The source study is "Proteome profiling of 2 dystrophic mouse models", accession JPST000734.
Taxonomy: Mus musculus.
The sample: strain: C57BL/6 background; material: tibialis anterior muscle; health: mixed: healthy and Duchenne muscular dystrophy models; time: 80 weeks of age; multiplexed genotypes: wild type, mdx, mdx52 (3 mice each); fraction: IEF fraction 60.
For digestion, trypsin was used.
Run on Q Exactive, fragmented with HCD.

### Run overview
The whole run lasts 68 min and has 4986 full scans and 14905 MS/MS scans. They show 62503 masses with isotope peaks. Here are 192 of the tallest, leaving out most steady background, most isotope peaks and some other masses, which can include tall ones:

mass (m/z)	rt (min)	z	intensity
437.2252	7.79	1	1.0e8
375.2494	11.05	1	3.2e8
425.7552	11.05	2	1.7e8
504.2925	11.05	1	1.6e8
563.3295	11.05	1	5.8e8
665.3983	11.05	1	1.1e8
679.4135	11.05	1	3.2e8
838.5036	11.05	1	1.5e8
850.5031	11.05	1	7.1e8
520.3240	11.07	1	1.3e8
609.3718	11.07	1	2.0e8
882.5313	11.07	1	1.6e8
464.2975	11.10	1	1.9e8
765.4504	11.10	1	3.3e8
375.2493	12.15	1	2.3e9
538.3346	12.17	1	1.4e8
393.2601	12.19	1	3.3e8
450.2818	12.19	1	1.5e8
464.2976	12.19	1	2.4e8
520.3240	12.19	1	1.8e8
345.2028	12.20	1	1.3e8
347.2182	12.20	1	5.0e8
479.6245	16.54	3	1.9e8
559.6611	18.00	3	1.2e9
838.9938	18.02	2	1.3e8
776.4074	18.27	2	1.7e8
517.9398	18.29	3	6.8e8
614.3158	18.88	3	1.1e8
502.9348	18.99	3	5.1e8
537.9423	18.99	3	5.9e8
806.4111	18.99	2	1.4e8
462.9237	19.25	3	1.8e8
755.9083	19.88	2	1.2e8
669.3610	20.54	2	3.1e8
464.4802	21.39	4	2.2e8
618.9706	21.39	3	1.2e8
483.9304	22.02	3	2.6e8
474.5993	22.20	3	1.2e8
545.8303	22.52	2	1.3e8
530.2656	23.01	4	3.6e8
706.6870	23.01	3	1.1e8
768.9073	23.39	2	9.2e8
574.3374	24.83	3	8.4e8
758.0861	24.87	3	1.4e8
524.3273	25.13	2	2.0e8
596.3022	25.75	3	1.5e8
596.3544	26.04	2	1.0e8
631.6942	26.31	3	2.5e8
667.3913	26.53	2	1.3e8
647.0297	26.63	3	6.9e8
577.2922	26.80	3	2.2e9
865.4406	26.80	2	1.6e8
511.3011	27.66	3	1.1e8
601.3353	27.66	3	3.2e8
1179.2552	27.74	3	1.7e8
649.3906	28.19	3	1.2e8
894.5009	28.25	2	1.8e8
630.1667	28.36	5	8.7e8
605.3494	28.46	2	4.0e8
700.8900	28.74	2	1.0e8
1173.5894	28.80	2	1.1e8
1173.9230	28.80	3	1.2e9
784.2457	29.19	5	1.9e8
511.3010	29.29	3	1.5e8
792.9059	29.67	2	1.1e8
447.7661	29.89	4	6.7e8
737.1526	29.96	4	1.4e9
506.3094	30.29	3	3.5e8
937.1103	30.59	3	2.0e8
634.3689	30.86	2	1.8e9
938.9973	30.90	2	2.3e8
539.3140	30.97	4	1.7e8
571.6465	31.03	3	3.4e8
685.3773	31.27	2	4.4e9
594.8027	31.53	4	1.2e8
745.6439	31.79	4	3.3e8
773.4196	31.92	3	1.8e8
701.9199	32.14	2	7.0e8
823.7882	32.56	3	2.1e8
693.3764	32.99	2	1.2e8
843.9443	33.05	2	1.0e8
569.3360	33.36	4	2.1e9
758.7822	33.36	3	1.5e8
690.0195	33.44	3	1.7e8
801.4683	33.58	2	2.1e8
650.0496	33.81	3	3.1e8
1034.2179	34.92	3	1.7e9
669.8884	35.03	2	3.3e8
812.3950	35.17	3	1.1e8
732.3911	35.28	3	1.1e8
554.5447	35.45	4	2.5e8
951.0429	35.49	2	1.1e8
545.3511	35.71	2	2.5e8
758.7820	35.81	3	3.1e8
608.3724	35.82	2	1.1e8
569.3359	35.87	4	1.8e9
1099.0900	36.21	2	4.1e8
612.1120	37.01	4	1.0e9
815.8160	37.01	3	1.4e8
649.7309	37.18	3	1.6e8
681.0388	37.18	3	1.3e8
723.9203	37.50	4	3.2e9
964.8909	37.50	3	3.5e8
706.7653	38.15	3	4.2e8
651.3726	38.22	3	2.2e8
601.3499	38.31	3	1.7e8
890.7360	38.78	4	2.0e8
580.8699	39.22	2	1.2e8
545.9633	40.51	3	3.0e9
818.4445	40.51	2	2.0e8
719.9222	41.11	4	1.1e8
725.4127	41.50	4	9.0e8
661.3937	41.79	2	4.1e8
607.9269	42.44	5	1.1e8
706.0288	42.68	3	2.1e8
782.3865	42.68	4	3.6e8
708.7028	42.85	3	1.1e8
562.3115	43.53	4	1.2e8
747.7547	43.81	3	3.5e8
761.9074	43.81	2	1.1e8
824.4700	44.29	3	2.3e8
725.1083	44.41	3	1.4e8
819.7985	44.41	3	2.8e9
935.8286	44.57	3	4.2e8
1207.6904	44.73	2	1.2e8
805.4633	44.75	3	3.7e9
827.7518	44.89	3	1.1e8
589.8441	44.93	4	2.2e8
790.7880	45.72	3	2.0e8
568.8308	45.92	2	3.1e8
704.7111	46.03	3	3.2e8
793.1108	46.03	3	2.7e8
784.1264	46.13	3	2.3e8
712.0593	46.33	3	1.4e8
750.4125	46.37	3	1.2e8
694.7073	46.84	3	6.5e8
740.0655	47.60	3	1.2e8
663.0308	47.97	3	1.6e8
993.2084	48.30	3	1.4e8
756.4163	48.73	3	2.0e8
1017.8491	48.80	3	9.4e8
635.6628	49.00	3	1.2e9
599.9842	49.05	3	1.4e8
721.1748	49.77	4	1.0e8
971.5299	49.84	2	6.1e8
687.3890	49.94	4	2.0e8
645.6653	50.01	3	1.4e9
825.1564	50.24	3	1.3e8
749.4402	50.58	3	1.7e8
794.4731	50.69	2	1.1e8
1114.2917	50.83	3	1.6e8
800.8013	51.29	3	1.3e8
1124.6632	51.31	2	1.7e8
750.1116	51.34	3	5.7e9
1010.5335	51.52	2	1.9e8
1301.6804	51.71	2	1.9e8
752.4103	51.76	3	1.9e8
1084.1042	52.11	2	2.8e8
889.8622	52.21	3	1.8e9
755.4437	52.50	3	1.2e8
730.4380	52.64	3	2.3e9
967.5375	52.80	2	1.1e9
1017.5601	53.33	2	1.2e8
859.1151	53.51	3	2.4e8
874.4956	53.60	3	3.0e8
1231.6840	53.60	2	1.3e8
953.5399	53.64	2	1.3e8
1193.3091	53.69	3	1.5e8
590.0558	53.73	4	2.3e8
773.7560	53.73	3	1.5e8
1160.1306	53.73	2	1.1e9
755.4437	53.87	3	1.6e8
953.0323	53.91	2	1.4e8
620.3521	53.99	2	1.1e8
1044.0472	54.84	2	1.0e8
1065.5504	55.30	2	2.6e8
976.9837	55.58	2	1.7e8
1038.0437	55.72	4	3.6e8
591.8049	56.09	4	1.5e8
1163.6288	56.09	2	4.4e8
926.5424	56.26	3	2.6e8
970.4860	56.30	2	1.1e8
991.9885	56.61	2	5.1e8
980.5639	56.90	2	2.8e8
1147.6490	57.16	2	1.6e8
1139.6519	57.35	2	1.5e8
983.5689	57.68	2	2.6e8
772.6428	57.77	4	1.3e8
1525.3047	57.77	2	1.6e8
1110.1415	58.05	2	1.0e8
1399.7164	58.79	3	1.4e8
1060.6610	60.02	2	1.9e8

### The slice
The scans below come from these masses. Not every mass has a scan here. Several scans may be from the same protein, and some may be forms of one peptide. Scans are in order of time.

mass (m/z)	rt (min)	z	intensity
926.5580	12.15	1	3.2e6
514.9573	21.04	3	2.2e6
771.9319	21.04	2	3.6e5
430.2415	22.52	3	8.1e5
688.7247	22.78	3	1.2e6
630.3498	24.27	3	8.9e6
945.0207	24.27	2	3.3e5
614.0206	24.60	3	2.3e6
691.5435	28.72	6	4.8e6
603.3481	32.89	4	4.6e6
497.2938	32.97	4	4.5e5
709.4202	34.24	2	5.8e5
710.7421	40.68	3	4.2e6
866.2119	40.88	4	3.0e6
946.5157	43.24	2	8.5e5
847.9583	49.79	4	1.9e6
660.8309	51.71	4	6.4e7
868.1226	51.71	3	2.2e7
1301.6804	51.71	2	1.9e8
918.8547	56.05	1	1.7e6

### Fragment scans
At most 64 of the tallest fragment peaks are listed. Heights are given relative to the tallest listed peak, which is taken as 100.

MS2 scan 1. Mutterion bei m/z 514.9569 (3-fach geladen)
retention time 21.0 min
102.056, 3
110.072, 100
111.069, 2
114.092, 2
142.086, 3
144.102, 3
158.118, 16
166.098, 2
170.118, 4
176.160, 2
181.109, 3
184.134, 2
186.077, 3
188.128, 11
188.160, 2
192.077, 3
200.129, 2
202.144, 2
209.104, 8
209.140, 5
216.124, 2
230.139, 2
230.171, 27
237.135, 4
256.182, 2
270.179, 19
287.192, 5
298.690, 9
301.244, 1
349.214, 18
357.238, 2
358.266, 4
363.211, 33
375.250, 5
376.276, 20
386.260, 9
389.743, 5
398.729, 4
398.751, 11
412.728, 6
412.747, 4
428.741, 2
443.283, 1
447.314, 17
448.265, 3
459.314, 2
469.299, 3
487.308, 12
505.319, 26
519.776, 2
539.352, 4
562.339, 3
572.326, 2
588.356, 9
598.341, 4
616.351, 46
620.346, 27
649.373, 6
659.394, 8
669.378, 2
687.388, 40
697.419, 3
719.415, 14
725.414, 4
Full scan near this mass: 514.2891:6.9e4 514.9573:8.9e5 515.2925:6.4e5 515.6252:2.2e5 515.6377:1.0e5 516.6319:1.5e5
Interpreted peaks:
m/z 110.072: H immonium
m/z 616.351: b4
m/z 687.388: b5
m/z 620.346: y3
m/z 230.171: cleaved tag
m/z 505.319: y2
m/z 376.276: y1
m/z 719.415: y4
m/z 487.308: b3
m/z 588.356: a4
m/z 386.260: b2
m/z 659.394: a5
m/z 209.104: int AH
m/z 412.728: b6^2
m/z 209.140: int HV-CO
m/z 287.192: b1
m/z 598.341: b4-H2O
m/z 358.266: a2
m/z 237.135: int HV
m/z 469.299: b3-H2O
m/z 181.109: int AH-CO
m/z 102.056: E immonium
m/z 428.741: y5^2
m/z 519.776: b8^2
m/z 669.378: b5-H2O
m/z 459.314: a3
Plausible peptides:
1. [TMT6plex]-GVTEAHVDQ[Deamidated]K[TMT6plex] - confident
Source protein: Glutamine amidotransferase-like class 1 domain-containing protein 3, mitochondrial (Gatd3, Q9D172)

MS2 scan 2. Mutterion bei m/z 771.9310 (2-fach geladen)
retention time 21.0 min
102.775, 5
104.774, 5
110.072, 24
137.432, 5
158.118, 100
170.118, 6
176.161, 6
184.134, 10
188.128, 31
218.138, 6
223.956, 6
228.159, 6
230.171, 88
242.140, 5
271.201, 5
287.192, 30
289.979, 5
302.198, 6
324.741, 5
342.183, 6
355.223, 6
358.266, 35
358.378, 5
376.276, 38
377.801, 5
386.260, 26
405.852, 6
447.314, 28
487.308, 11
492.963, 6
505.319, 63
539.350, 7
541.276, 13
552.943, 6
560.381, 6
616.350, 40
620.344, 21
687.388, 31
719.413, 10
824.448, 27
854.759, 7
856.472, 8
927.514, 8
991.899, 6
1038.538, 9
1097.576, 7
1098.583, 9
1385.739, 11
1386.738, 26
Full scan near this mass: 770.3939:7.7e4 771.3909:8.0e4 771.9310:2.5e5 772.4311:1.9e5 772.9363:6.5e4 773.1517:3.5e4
Same neutral mass as scan 1, at another charge and at about the same time. The peaks in common include that scan's b2, b3, b4, b5, y1, y2, y3 and y4.
Interpreted peaks:
m/z 230.171: cleaved tag
m/z 505.319: y2
m/z 616.350: b4
m/z 376.276: y1
m/z 358.266: a2
m/z 687.388: b5
m/z 287.192: b1
m/z 824.448: b6
m/z 386.260: b2
m/z 110.072: H immonium
m/z 620.344: y3
m/z 487.308: b3
m/z 719.413: y4
m/z 1038.538: b8
m/z 856.472: y5
m/z 927.514: y6
Plausible peptides:
1. [TMT6plex]-GVTEAHVDQ[Deamidated]K[TMT6plex] - confident
Source protein: Glutamine amidotransferase-like class 1 domain-containing protein 3, mitochondrial (Gatd3, Q9D172)

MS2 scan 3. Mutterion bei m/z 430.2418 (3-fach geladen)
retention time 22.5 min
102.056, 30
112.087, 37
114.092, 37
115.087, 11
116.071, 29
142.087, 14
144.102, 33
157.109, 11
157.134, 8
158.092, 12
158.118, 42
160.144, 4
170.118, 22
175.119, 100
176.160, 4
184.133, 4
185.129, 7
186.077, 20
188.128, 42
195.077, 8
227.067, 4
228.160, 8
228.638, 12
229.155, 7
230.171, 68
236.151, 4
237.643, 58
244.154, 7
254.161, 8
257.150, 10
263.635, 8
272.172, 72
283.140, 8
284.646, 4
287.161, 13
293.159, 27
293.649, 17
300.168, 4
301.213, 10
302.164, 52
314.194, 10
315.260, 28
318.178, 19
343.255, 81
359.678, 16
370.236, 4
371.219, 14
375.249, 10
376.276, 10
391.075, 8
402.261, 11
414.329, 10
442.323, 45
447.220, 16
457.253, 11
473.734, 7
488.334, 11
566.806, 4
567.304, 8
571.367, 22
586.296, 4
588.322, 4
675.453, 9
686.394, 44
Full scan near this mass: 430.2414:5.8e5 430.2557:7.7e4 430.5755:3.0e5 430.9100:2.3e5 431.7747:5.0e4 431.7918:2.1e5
Interpreted peaks:
m/z 175.119: y1
m/z 343.255: b1
m/z 272.172: int E[Methyl]R-CO
m/z 230.171: cleaved tag
m/z 237.643: y3^2
m/z 302.164: y4^2
m/z 442.323: b2
m/z 686.394: b4
m/z 112.087: R-NH3 immonium
m/z 102.056: E immonium
m/z 315.260: a1
m/z 293.159: y4-H2O^2
m/z 571.367: b3
m/z 293.649: y4-NH3^2
m/z 359.678: y5^2
m/z 158.092: y1-NH3
m/z 228.638: y3-H2O^2
m/z 457.253: y3-NH3
m/z 157.109: y1-H2O
m/z 314.194: y2-NH3
m/z 414.329: a2
m/z 473.734: y7^2
m/z 300.168: int E[Methyl]R
m/z 586.296: y4-NH3
Plausible peptides:
1. [TMT6plex]-LVEDEE[Methyl]RR - leaning
2. [TMT6plex]-LVEDE[Methyl]ERR - doubtful
Source protein: Cytoplasmic dynein 1 heavy chain 1 (Dync1h1, Q9JHU4)

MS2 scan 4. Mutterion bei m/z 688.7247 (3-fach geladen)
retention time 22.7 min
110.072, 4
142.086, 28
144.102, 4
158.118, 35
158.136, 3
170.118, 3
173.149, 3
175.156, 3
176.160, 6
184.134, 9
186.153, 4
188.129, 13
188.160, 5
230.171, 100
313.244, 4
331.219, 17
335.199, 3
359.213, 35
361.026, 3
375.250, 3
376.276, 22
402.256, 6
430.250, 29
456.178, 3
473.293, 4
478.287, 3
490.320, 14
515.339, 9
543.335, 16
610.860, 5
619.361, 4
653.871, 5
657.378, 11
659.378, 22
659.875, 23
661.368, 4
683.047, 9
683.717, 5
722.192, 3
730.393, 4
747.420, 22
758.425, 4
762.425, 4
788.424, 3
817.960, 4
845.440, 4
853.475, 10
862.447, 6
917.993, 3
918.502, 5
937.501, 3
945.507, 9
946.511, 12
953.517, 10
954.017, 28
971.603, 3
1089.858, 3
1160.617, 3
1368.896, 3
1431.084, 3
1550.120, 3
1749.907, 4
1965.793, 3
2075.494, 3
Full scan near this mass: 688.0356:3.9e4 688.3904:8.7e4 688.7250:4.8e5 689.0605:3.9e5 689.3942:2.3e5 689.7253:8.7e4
Interpreted peaks:
m/z 230.171: cleaved tag
m/z 359.213: b1
m/z 430.250: b2
m/z 659.875: b8^2+i
m/z 659.378: b8^2
m/z 376.276: y1
m/z 747.420: y4
m/z 331.219: a1
m/z 543.335: b3
m/z 490.320: y2
m/z 657.378: b4
m/z 853.475: y11^2
m/z 683.047: precursor-NH3^3
m/z 515.339: a3
m/z 862.447: y5
m/z 402.256: a2
m/z 653.871: y7^2
m/z 817.960: y10^2
m/z 730.393: y4-NH3
m/z 473.293: y2-NH3
m/z 758.425: b5
m/z 619.361: y3
m/z 661.368: int TSK[TMT6plex]D
Plausible peptides:
1. [TMT6plex]-EAINTSK[TMT6plex]DQENK[TMT6plex] - confident
Source protein: Synaptosomal-associated protein 29 (Snap29, Q9ERB0)

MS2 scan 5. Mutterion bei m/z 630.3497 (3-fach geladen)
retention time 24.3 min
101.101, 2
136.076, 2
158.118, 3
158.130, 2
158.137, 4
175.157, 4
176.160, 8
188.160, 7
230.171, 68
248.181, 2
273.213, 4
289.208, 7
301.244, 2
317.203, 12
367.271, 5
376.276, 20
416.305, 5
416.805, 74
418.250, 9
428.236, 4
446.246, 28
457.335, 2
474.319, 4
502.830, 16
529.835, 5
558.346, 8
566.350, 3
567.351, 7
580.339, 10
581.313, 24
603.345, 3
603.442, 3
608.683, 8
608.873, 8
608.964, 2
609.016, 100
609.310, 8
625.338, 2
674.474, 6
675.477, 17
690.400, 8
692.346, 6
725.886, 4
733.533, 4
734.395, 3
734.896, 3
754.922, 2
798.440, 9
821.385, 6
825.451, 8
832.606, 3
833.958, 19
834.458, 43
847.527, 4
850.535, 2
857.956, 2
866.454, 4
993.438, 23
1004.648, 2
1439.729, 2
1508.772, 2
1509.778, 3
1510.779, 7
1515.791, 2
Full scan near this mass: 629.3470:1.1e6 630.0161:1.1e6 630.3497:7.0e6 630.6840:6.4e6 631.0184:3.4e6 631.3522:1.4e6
Interpreted peaks:
m/z 609.016: precursor-CH4SO^3
m/z 416.805: y3^2
m/z 230.171: cleaved tag
m/z 446.246: b2
m/z 581.313: a3
m/z 993.438: b7-CH4SO
m/z 376.276: y1
m/z 502.830: y5^2
m/z 317.203: b1
m/z 418.250: a2
m/z 558.346: y6-H2O^2
m/z 609.310: b3
m/z 567.351: y6^2
m/z 289.208: a1
m/z 692.346: b4-CH4SO
m/z 821.385: b5-CH4SO
m/z 367.271: y2^2
m/z 428.236: b2-H2O
m/z 733.533: y2
m/z 474.319: y4^2
m/z 832.606: y3
m/z 1004.648: y5
m/z 136.076: Y immonium
Plausible peptides:
1. [TMT6plex]-SEYM[Oxidation]EGDVK[TMT6plex]K[TMT6plex] - confident
Source protein: Aminopeptidase N (Anpep, P97449)

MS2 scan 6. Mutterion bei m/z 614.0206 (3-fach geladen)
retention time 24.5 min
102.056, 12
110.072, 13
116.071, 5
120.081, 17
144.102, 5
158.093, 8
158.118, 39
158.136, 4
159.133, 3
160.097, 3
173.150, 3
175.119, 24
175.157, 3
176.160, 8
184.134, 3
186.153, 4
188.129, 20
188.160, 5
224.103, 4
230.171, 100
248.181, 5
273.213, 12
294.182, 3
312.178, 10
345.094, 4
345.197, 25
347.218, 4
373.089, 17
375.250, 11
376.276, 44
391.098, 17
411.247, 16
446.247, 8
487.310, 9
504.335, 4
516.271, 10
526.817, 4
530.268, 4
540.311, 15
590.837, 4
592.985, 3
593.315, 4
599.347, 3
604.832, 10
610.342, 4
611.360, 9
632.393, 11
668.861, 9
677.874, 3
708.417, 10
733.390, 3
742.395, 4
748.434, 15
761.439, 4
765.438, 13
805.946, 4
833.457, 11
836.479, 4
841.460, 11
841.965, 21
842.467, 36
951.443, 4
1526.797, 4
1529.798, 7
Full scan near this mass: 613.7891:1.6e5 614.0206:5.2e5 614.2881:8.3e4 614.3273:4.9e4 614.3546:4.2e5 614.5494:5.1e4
Interpreted peaks:
m/z 230.171: cleaved tag
m/z 376.276: y1
m/z 345.197: b1
m/z 120.081: F immonium
m/z 540.311: b5^2
m/z 748.434: y8^2
m/z 102.056: E immonium
m/z 632.393: y3
m/z 604.832: b6^2
m/z 487.310: y2-NH3
m/z 668.861: b7^2
m/z 446.247: b2
m/z 593.315: b3
m/z 504.335: y2
m/z 761.439: y4
Plausible peptides:
1. [TMT6plex]-DTFK[TMT6plex]EEQQK[TMT6plex] - confident
Source protein: Glycerol-3-phosphate acyltransferase 4 (Gpat4, Q8K2C8) (or a close relative)

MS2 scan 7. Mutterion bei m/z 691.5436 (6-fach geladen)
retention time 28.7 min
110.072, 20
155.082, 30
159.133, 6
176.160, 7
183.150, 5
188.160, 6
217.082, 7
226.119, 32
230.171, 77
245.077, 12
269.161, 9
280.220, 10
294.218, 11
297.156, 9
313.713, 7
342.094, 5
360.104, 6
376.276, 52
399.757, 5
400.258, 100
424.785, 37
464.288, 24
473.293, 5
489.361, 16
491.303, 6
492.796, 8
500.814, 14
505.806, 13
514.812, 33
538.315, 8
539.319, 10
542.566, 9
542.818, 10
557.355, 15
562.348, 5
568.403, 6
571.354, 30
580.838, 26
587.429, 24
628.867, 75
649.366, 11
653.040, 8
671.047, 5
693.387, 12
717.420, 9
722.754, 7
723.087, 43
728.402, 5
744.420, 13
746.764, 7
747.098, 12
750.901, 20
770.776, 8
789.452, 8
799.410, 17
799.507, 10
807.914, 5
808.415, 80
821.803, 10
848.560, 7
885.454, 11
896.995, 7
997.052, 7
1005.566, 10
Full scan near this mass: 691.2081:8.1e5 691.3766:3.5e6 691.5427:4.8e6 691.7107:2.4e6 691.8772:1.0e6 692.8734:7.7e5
Interpreted peaks:
m/z 400.258: b3^2
m/z 808.415: b10^2
m/z 230.171: cleaved tag
m/z 628.867: b7^2
m/z 376.276: y1
m/z 424.785: y3^2
m/z 514.812: b5^2
m/z 226.119: int PGA
m/z 571.354: b6^2
m/z 155.082: int PG
m/z 587.429: b1
m/z 464.288: b4^2
m/z 750.901: b9^2
m/z 110.072: H immonium
m/z 799.410: b10-H2O^2
m/z 505.806: b5-H2O^2
m/z 744.420: y14^3
m/z 693.387: b8^2
m/z 245.077: int DE
m/z 885.454: b12^2
m/z 294.218: b1^2
m/z 539.319: y5^2
m/z 799.507: b3
m/z 297.156: int PGAA
m/z 848.560: y3
m/z 217.082: int DE-CO
m/z 568.403: int PLK[TMT6plex]
m/z 491.303: y2
m/z 360.104: int DED
m/z 473.293: y2-H2O
m/z 562.348: b6-H2O^2
m/z 342.094: int DED-H2O
Plausible peptides:
1. [TMT6plex]-K[TMT6plex]PDQTLDEDDPGAAPLK[TMT6plex]GSGTHM[Oxidation]NDK[TMT6plex]DK[TMT6plex] isolated at M+2 - fairly confident
2. [TMT6plex]-K[TMT6plex]PDQTLDEDDP[Oxidation]GAAPLK[TMT6plex]GSGTHMNDK[TMT6plex]DK[TMT6plex] isolated at M+2 - doubtful
Source protein: Basigin (Bsg, P18572)

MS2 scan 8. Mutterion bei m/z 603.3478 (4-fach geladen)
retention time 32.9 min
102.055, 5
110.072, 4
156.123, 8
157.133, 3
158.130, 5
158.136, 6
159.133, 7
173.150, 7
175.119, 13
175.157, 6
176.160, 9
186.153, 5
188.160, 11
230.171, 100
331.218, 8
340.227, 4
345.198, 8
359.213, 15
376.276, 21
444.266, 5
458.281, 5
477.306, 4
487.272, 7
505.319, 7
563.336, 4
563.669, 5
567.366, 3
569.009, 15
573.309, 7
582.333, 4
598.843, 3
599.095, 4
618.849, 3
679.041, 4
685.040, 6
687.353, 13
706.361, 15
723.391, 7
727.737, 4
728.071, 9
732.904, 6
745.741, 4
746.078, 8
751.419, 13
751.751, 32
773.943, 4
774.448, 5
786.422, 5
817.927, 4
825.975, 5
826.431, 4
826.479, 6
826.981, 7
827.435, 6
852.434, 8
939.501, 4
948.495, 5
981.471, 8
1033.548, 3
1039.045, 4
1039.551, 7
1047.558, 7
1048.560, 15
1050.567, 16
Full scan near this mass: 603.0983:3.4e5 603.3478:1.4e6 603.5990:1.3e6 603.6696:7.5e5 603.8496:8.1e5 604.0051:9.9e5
Interpreted peaks:
m/z 230.171: cleaved tag
m/z 376.276: y1
m/z 359.213: b1
m/z 706.361: y3-NH3
m/z 852.434: y4
m/z 981.471: y5
m/z 331.218: a1
m/z 723.391: y3
m/z 505.319: y2
m/z 487.272: b2
m/z 563.669: b8^3+i
m/z 102.055: E immonium
m/z 563.336: b8^3
m/z 599.095: precursor-NH3^4
m/z 477.306: b6^3
m/z 679.041: b10^3
m/z 598.843: precursor-H2O^4
Plausible peptides:
1. [TMT6plex]-EQDK[TMT6plex]LK[TMT6plex]EEW[Dioxidation]EK[TMT6plex] - fairly confident
Source protein: LIM and calponin homology domains 1 (Limch1, A0A571BG24)

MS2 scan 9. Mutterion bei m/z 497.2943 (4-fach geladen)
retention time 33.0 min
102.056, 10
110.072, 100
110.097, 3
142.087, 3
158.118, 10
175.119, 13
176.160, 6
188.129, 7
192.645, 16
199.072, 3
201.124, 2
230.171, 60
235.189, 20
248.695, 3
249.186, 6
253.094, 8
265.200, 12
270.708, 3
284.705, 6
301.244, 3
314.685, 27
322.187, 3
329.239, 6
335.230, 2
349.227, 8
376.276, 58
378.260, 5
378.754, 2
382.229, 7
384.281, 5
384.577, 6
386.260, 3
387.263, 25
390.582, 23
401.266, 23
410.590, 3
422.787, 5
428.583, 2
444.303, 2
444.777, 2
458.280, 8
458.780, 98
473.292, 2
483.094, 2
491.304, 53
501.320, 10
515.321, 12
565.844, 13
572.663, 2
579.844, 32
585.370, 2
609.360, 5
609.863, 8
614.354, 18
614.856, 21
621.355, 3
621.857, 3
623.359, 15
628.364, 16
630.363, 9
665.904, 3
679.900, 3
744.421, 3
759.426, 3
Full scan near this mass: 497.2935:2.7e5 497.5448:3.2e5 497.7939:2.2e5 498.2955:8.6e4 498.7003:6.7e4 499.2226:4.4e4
Interpreted peaks:
m/z 110.072: H immonium
m/z 458.780: b4^2
m/z 230.171: cleaved tag
m/z 376.276: y1
m/z 491.304: y2
m/z 579.844: b6^2
m/z 314.685: y3^2
m/z 401.266: b3^2
m/z 614.856: b7-H2O^2+i
m/z 614.354: b7-H2O^2
m/z 628.364: y3
m/z 623.359: b7^2
m/z 515.321: b5^2
m/z 102.056: E immonium
m/z 253.094: int HD
m/z 329.239: b1
m/z 679.900: b8^2
m/z 301.244: a1
m/z 473.292: y2-H2O
m/z 201.124: int SL
Plausible peptides:
1. [TMT6plex]-VK[TMT6plex]DDIESLHDK[TMT6plex] - confident
Source protein: Cytoplasmic dynein 1 heavy chain 1 (Dync1h1, Q9JHU4)

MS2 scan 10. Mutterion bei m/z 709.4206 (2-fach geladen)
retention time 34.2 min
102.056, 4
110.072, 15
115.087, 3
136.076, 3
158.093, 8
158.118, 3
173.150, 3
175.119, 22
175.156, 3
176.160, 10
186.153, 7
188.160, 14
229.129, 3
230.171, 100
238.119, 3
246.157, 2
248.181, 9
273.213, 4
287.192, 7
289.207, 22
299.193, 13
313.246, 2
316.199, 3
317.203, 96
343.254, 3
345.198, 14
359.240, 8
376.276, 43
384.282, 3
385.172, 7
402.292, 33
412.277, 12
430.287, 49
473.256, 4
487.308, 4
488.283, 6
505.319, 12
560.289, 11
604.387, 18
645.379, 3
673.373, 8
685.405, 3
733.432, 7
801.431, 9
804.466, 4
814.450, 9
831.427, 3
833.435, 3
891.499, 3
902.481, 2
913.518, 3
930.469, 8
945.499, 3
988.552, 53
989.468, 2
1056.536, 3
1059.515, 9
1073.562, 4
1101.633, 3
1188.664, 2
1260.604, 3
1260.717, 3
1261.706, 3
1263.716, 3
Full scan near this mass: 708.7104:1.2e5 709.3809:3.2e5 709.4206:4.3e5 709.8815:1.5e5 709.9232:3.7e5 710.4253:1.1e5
Interpreted peaks:
m/z 230.171: cleaved tag
m/z 317.203: b1
m/z 988.552: y7
m/z 430.287: b2
m/z 376.276: y1
m/z 402.292: a2
m/z 289.207: a1
m/z 604.387: y3
m/z 505.319: y2
m/z 412.277: b2-H2O
m/z 814.450: b6
m/z 733.432: y4
m/z 385.172: int PSAE
m/z 102.056: E immonium
m/z 804.466: y5
m/z 487.308: y2-H2O
m/z 1101.633: y8
m/z 913.518: b7
m/z 891.499: y6
m/z 685.405: b5
Plausible peptides:
1. [TMT6plex]-SIPSAEVEK[TMT6plex] - confident
Source protein: Sacsin (Sacs, Q9JLC8)
Likely interfering peptide: [TMT6plex]-DQSLQEELAR [z=2] - y1 175.119, y2 246.157, y3 359.240, b2 473.256, y4 488.283, b3 560.289, b4 673.373, b5 801.431, b6 930.469, y8 945.499, b7 1059.515, y9 1073.562

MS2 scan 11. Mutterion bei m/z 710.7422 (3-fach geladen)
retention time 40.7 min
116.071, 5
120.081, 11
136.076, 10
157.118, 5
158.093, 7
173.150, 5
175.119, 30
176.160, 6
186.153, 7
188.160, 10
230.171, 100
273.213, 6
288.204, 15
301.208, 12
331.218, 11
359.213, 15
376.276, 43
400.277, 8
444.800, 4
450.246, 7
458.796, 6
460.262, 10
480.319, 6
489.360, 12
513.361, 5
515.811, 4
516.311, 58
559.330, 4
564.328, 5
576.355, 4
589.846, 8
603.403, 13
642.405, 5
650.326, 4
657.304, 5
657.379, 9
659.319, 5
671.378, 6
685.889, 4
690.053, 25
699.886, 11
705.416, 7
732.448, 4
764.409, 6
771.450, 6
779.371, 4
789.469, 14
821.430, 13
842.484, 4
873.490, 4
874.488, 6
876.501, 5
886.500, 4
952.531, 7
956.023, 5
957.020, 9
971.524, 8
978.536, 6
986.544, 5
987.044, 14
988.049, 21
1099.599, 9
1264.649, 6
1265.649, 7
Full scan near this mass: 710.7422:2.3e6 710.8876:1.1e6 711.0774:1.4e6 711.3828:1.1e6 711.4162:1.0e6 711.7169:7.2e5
Interpreted peaks:
m/z 230.171: cleaved tag
m/z 516.311: b5^2
m/z 376.276: y1
m/z 359.213: b1
m/z 789.469: y5
m/z 821.430: b10^2
m/z 603.403: y3
m/z 489.360: y2
m/z 331.218: a1
m/z 120.081: F immonium
m/z 699.886: b8^2
m/z 460.262: b2
m/z 136.076: Y immonium
m/z 1099.599: y7
m/z 589.846: b6^2
m/z 952.531: y6
m/z 771.450: y5-H2O
m/z 764.409: b9^2
m/z 671.378: b7^2
m/z 458.796: b4^2
m/z 732.448: y4
m/z 559.330: b3
m/z 886.500: y11^2
Plausible peptides:
1. [TMT6plex]-ETVK[TMT6plex]DFYGENIK[TMT6plex] - confident
Source protein: Aldehyde dehydrogenase family 3 member A2 (Aldh3a2, P47740)

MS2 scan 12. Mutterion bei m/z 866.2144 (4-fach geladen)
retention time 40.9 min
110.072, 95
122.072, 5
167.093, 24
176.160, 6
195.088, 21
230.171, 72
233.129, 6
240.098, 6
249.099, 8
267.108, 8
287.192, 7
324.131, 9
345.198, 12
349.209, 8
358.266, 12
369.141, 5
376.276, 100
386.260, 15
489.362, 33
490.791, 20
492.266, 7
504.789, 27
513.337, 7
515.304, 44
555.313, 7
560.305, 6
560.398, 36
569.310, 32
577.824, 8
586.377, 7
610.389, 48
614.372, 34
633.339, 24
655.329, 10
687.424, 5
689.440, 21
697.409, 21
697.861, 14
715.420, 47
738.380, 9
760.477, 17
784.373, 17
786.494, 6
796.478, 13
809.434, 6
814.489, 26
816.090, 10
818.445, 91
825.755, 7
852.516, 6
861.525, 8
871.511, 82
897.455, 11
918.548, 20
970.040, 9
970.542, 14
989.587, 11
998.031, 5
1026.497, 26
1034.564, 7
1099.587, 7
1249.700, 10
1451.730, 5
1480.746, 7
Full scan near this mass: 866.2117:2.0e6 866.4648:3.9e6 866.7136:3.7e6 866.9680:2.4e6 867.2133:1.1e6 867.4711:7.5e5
Interpreted peaks:
m/z 376.276: y1
m/z 110.072: H immonium
m/z 871.511: b7
m/z 230.171: cleaved tag
m/z 715.420: b5
m/z 515.304: b3
m/z 560.398: y3
m/z 614.372: b4
m/z 489.362: y2
m/z 569.310: b9^2
m/z 504.789: b8^2
m/z 814.489: b6
m/z 167.093: int GH-CO
m/z 633.339: b10^2
m/z 697.409: b5-H2O
m/z 195.088: int GH
m/z 689.440: y4
m/z 918.548: y7
m/z 760.477: y5
m/z 386.260: b2
m/z 970.542: y14^2+i
m/z 697.861: b11^2
m/z 796.478: b6-H2O
m/z 358.266: a2
m/z 989.587: y8
m/z 1249.700: y10
m/z 324.131: int GHE
m/z 738.380: b16^3
m/z 970.040: y14^2
m/z 267.108: int HE
m/z 861.525: y6
m/z 249.099: int HE-H2O
m/z 586.377: a4
m/z 287.192: b1
m/z 1034.564: y15^2
m/z 786.494: a6
m/z 560.305: b9-H2O^2
m/z 998.031: b15^2
m/z 687.424: a5
m/z 1451.730: b23^2
Plausible peptides:
1. [TMT6plex]-GVEVTVGHEQEEGGK[TMT6plex]W[Dioxidation]PYAGTAEAIK[TMT6plex] - fairly confident
Source protein: Glutamine amidotransferase-like class 1 domain-containing protein 3, mitochondrial (Gatd3, Q9D172)

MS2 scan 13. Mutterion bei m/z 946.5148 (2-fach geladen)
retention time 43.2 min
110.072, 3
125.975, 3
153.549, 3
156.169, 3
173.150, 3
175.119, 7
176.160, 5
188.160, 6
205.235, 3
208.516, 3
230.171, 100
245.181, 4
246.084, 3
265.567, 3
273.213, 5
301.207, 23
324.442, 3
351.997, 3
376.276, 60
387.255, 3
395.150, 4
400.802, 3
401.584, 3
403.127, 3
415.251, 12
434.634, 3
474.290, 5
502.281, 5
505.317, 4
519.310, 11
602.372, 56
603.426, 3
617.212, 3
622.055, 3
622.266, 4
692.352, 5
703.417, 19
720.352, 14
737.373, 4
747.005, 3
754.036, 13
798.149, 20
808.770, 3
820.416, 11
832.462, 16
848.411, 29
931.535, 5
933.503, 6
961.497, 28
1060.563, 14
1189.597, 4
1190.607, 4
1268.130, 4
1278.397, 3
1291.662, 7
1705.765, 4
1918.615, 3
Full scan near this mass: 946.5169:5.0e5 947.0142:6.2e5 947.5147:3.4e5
Interpreted peaks:
m/z 230.171: cleaved tag
m/z 376.276: y1
m/z 602.372: y3
m/z 848.411: b5
m/z 961.497: b6
m/z 301.207: b1
m/z 703.417: y4
m/z 832.462: y5
m/z 720.352: b4
m/z 1060.563: b7
m/z 415.251: b2
m/z 820.416: a5
m/z 933.503: a6
m/z 273.213: a1
m/z 931.535: y6
m/z 692.352: a4
m/z 502.281: b3
m/z 474.290: a3
m/z 1190.607: b8+i
m/z 505.317: y2
m/z 1189.597: b8
m/z 387.255: a2
Plausible peptides:
1. [TMT6plex]-ANSW[Dioxidation]QLVETPEK[TMT6plex] - fairly confident
Source protein: Disks large-associated protein 4 (Dlgap4, B1AZP2)

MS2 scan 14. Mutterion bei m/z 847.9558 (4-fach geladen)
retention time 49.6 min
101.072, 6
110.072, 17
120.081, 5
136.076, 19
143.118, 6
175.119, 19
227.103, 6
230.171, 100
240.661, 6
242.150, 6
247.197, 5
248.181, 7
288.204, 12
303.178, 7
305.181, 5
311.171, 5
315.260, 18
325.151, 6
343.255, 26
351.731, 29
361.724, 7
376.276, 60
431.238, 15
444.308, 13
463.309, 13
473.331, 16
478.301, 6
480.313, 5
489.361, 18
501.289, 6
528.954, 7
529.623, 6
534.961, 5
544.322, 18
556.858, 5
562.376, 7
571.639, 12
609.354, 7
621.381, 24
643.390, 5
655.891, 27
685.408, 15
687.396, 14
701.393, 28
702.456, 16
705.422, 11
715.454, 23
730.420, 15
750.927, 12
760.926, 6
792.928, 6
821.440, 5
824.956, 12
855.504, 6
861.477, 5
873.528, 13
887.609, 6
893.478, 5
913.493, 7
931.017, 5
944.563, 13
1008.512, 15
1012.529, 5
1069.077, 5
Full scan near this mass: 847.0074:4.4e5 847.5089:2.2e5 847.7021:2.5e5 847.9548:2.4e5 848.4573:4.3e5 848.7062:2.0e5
Interpreted peaks:
m/z 230.171: cleaved tag
m/z 343.255: b1
m/z 136.076: Y immonium
m/z 175.119: y1
m/z 315.260: a1
m/z 544.322: y4
m/z 110.072: H immonium
m/z 1008.512: y8
m/z 730.420: y6
m/z 431.238: y3
m/z 571.639: b10^3
m/z 609.354: b3
m/z 528.954: b9^3
m/z 361.724: b4^2
m/z 913.493: b11^2
m/z 303.178: y2
m/z 792.928: b9^2
m/z 240.661: b2^2
m/z 101.072: Q immonium
m/z 643.390: y5
m/z 480.313: b2
m/z 305.181: b3^2
m/z 1069.077: b14-NH3^2
m/z 893.478: y7
m/z 1012.529: b13-NH3^2
Plausible peptides:
1. [TMT6plex]-IHELM[Oxidation]NK[TMT6plex]EDQLSQLQVDYSVLQQR - confident
Source protein: Filamin-A-interacting protein 1 (Filip1, Q9CS72)

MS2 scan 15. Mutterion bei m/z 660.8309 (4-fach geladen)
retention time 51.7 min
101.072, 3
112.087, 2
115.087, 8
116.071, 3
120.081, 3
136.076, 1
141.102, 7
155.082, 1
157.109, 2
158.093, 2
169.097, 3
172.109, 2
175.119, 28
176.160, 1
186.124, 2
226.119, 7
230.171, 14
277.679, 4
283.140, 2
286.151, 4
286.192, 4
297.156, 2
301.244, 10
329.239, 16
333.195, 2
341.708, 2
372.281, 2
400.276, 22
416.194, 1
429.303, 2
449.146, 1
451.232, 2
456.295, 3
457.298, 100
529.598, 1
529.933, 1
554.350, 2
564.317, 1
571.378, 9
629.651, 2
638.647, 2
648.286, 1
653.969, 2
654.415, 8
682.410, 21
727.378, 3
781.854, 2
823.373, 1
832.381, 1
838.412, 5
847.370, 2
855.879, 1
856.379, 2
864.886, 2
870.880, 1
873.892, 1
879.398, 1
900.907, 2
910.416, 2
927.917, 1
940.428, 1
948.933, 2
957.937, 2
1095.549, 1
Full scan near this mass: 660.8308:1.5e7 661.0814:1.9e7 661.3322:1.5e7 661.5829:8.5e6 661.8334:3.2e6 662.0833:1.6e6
Interpreted peaks:
m/z 457.298: b3
m/z 175.119: y1
m/z 400.276: b2
m/z 682.410: b5
m/z 329.239: b1
m/z 230.171: cleaved tag
m/z 301.244: a1
m/z 654.415: a5
m/z 226.119: y3^2
m/z 141.102: int PA-CO
m/z 286.151: y2-H2O
m/z 727.378: y5
m/z 120.081: F immonium
m/z 169.097: int PA
m/z 101.072: Q immonium
m/z 372.281: a2
m/z 112.087: R-NH3 immonium
m/z 158.093: y1-NH3
m/z 429.303: a3
m/z 297.156: int QPA
m/z 554.350: b4
m/z 157.109: y1-H2O
m/z 451.232: y3
m/z 283.140: int GPQ
m/z 155.082: int GP
m/z 564.317: y4
m/z 136.076: Y immonium
Plausible peptides:
1. [TMT6plex]-VAGPQPAQTGAPQGSLGEYLFER + a calcium ion in place of two protons (+37.947 Da) (site open) - tentative
Source protein: Ferritin light chain 1 (Ftl1, P29391), if the peptide is right

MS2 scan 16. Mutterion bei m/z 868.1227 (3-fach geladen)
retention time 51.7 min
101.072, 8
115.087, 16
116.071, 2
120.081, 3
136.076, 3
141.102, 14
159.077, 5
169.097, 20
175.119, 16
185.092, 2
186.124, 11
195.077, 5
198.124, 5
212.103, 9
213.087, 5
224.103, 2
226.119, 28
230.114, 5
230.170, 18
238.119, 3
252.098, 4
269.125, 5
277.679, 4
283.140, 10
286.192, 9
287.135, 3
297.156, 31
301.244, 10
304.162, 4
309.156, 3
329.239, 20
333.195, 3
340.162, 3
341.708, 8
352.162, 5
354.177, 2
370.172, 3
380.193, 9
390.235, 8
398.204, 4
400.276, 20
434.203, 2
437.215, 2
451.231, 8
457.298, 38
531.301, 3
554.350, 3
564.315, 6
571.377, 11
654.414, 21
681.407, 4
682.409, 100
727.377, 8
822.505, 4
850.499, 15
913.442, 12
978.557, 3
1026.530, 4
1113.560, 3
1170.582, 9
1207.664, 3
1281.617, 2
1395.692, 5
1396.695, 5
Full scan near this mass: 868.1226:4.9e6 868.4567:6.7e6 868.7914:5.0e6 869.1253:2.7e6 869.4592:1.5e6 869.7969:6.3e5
Interpreted peaks:
m/z 682.409: b5
m/z 457.298: b3
m/z 297.156: int QPA
m/z 226.119: y3^2
m/z 654.414: a5
m/z 169.097: int PA
m/z 329.239: b1
m/z 400.276: b2
m/z 230.170: cleaved tag
m/z 175.119: y1
m/z 850.499: b7
m/z 141.102: int PA-CO
m/z 913.442: y7
m/z 301.244: a1
m/z 283.140: int GPQ
m/z 212.103: int QT-H2O
m/z 1170.582: y10
m/z 380.193: int GPQP
m/z 451.231: y3
m/z 727.377: y5
m/z 101.072: Q immonium
m/z 564.315: y4
m/z 159.077: int TG
m/z 230.114: int QT
m/z 1396.695: y12+i
m/z 1395.692: y12
m/z 304.162: y2
m/z 822.505: a7
m/z 1026.530: y8
m/z 398.204: int PAQT
m/z 120.081: F immonium
m/z 1207.664: b11
m/z 978.557: b8
m/z 554.350: b4
m/z 136.076: Y immonium
m/z 287.135: y2-NH3
m/z 1113.560: y9
m/z 370.172: int PQGS
m/z 1281.617: y11-NH3
m/z 434.203: y3-NH3
m/z 354.177: int AGPQ
Plausible peptides:
1. [TMT6plex]-VAGPQPAQTGAPQGSLGEYLFER - confident
Source protein: Ferritin light chain 1 (Ftl1, P29391)

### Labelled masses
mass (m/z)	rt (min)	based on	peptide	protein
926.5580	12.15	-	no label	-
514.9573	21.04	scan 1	[TMT6plex]-GVTEAHVDQ[Deamidated]K[TMT6plex]	Gatd3
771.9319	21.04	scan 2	[TMT6plex]-GVTEAHVDQ[Deamidated]K[TMT6plex]	Gatd3
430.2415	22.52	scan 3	[TMT6plex]-LVEDEE[Methyl]RR (site uncertain)	Dync1h1
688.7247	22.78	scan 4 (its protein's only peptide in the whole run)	[TMT6plex]-EAINTSK[TMT6plex]DQENK[TMT6plex]	Snap29 (rests on one peptide)
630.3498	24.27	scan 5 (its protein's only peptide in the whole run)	[TMT6plex]-SEYM[Oxidation]EGDVK[TMT6plex]K[TMT6plex]	Anpep (rests on one peptide)
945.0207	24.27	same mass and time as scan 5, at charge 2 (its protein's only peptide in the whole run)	[TMT6plex]-SEYM[Oxidation]EGDVK[TMT6plex]K[TMT6plex]	Anpep (rests on one peptide)
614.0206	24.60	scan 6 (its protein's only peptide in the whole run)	[TMT6plex]-DTFK[TMT6plex]EEQQK[TMT6plex]	Gpat4 (or a close relative) (rests on one peptide)
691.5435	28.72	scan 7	[TMT6plex]-K[TMT6plex]PDQTLDEDDPGAAPLK[TMT6plex]GSGTHM[Oxidation]NDK[TMT6plex]DK[TMT6plex] isolated at M+2 (site uncertain)	Bsg
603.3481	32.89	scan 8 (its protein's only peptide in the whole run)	[TMT6plex]-EQDK[TMT6plex]LK[TMT6plex]EEW[Dioxidation]EK[TMT6plex]	Limch1 (rests on one peptide)
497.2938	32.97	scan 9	[TMT6plex]-VK[TMT6plex]DDIESLHDK[TMT6plex]	Dync1h1
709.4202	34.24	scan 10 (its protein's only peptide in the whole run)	[TMT6plex]-SIPSAEVEK[TMT6plex]	Sacs (rests on one peptide)
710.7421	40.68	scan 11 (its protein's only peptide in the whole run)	[TMT6plex]-ETVK[TMT6plex]DFYGENIK[TMT6plex]	Aldh3a2 (rests on one peptide)
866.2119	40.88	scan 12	[TMT6plex]-GVEVTVGHEQEEGGK[TMT6plex]W[Dioxidation]PYAGTAEAIK[TMT6plex]	Gatd3
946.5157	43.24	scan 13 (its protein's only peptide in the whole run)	[TMT6plex]-ANSW[Dioxidation]QLVETPEK[TMT6plex]	Dlgap4 (rests on one peptide)
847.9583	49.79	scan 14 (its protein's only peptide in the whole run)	[TMT6plex]-IHELM[Oxidation]NK[TMT6plex]EDQLSQLQVDYSVLQQR	Filip1 (rests on one peptide)
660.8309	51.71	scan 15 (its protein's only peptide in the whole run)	[TMT6plex]-VAGPQPAQTGAPQGSLGEYLFER with a calcium ion in place of two protons (+37.947 Da); the site is not settled (only a guess)	Ftl1, if the peptide is right (rests on one peptide)
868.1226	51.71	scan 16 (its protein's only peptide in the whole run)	[TMT6plex]-VAGPQPAQTGAPQGSLGEYLFER	Ftl1 (rests on one peptide)
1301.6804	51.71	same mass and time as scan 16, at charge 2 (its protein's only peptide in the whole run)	[TMT6plex]-VAGPQPAQTGAPQGSLGEYLFER	Ftl1 (rests on one peptide)
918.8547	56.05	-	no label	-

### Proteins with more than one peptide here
- Scans 1, 2 and 12: 2 peptides of Glutamine amidotransferase-like class 1 domain-containing protein 3, mitochondrial (Gatd3, Q9D172). These scans cover residues 187-212 and 222-231 of its 266 residues.
- Scans 3 and 9: 2 peptides of Cytoplasmic dynein 1 heavy chain 1 (Dync1h1, Q9JHU4). These scans cover residues 610-620 and 2835-2842 of its 4644 residues.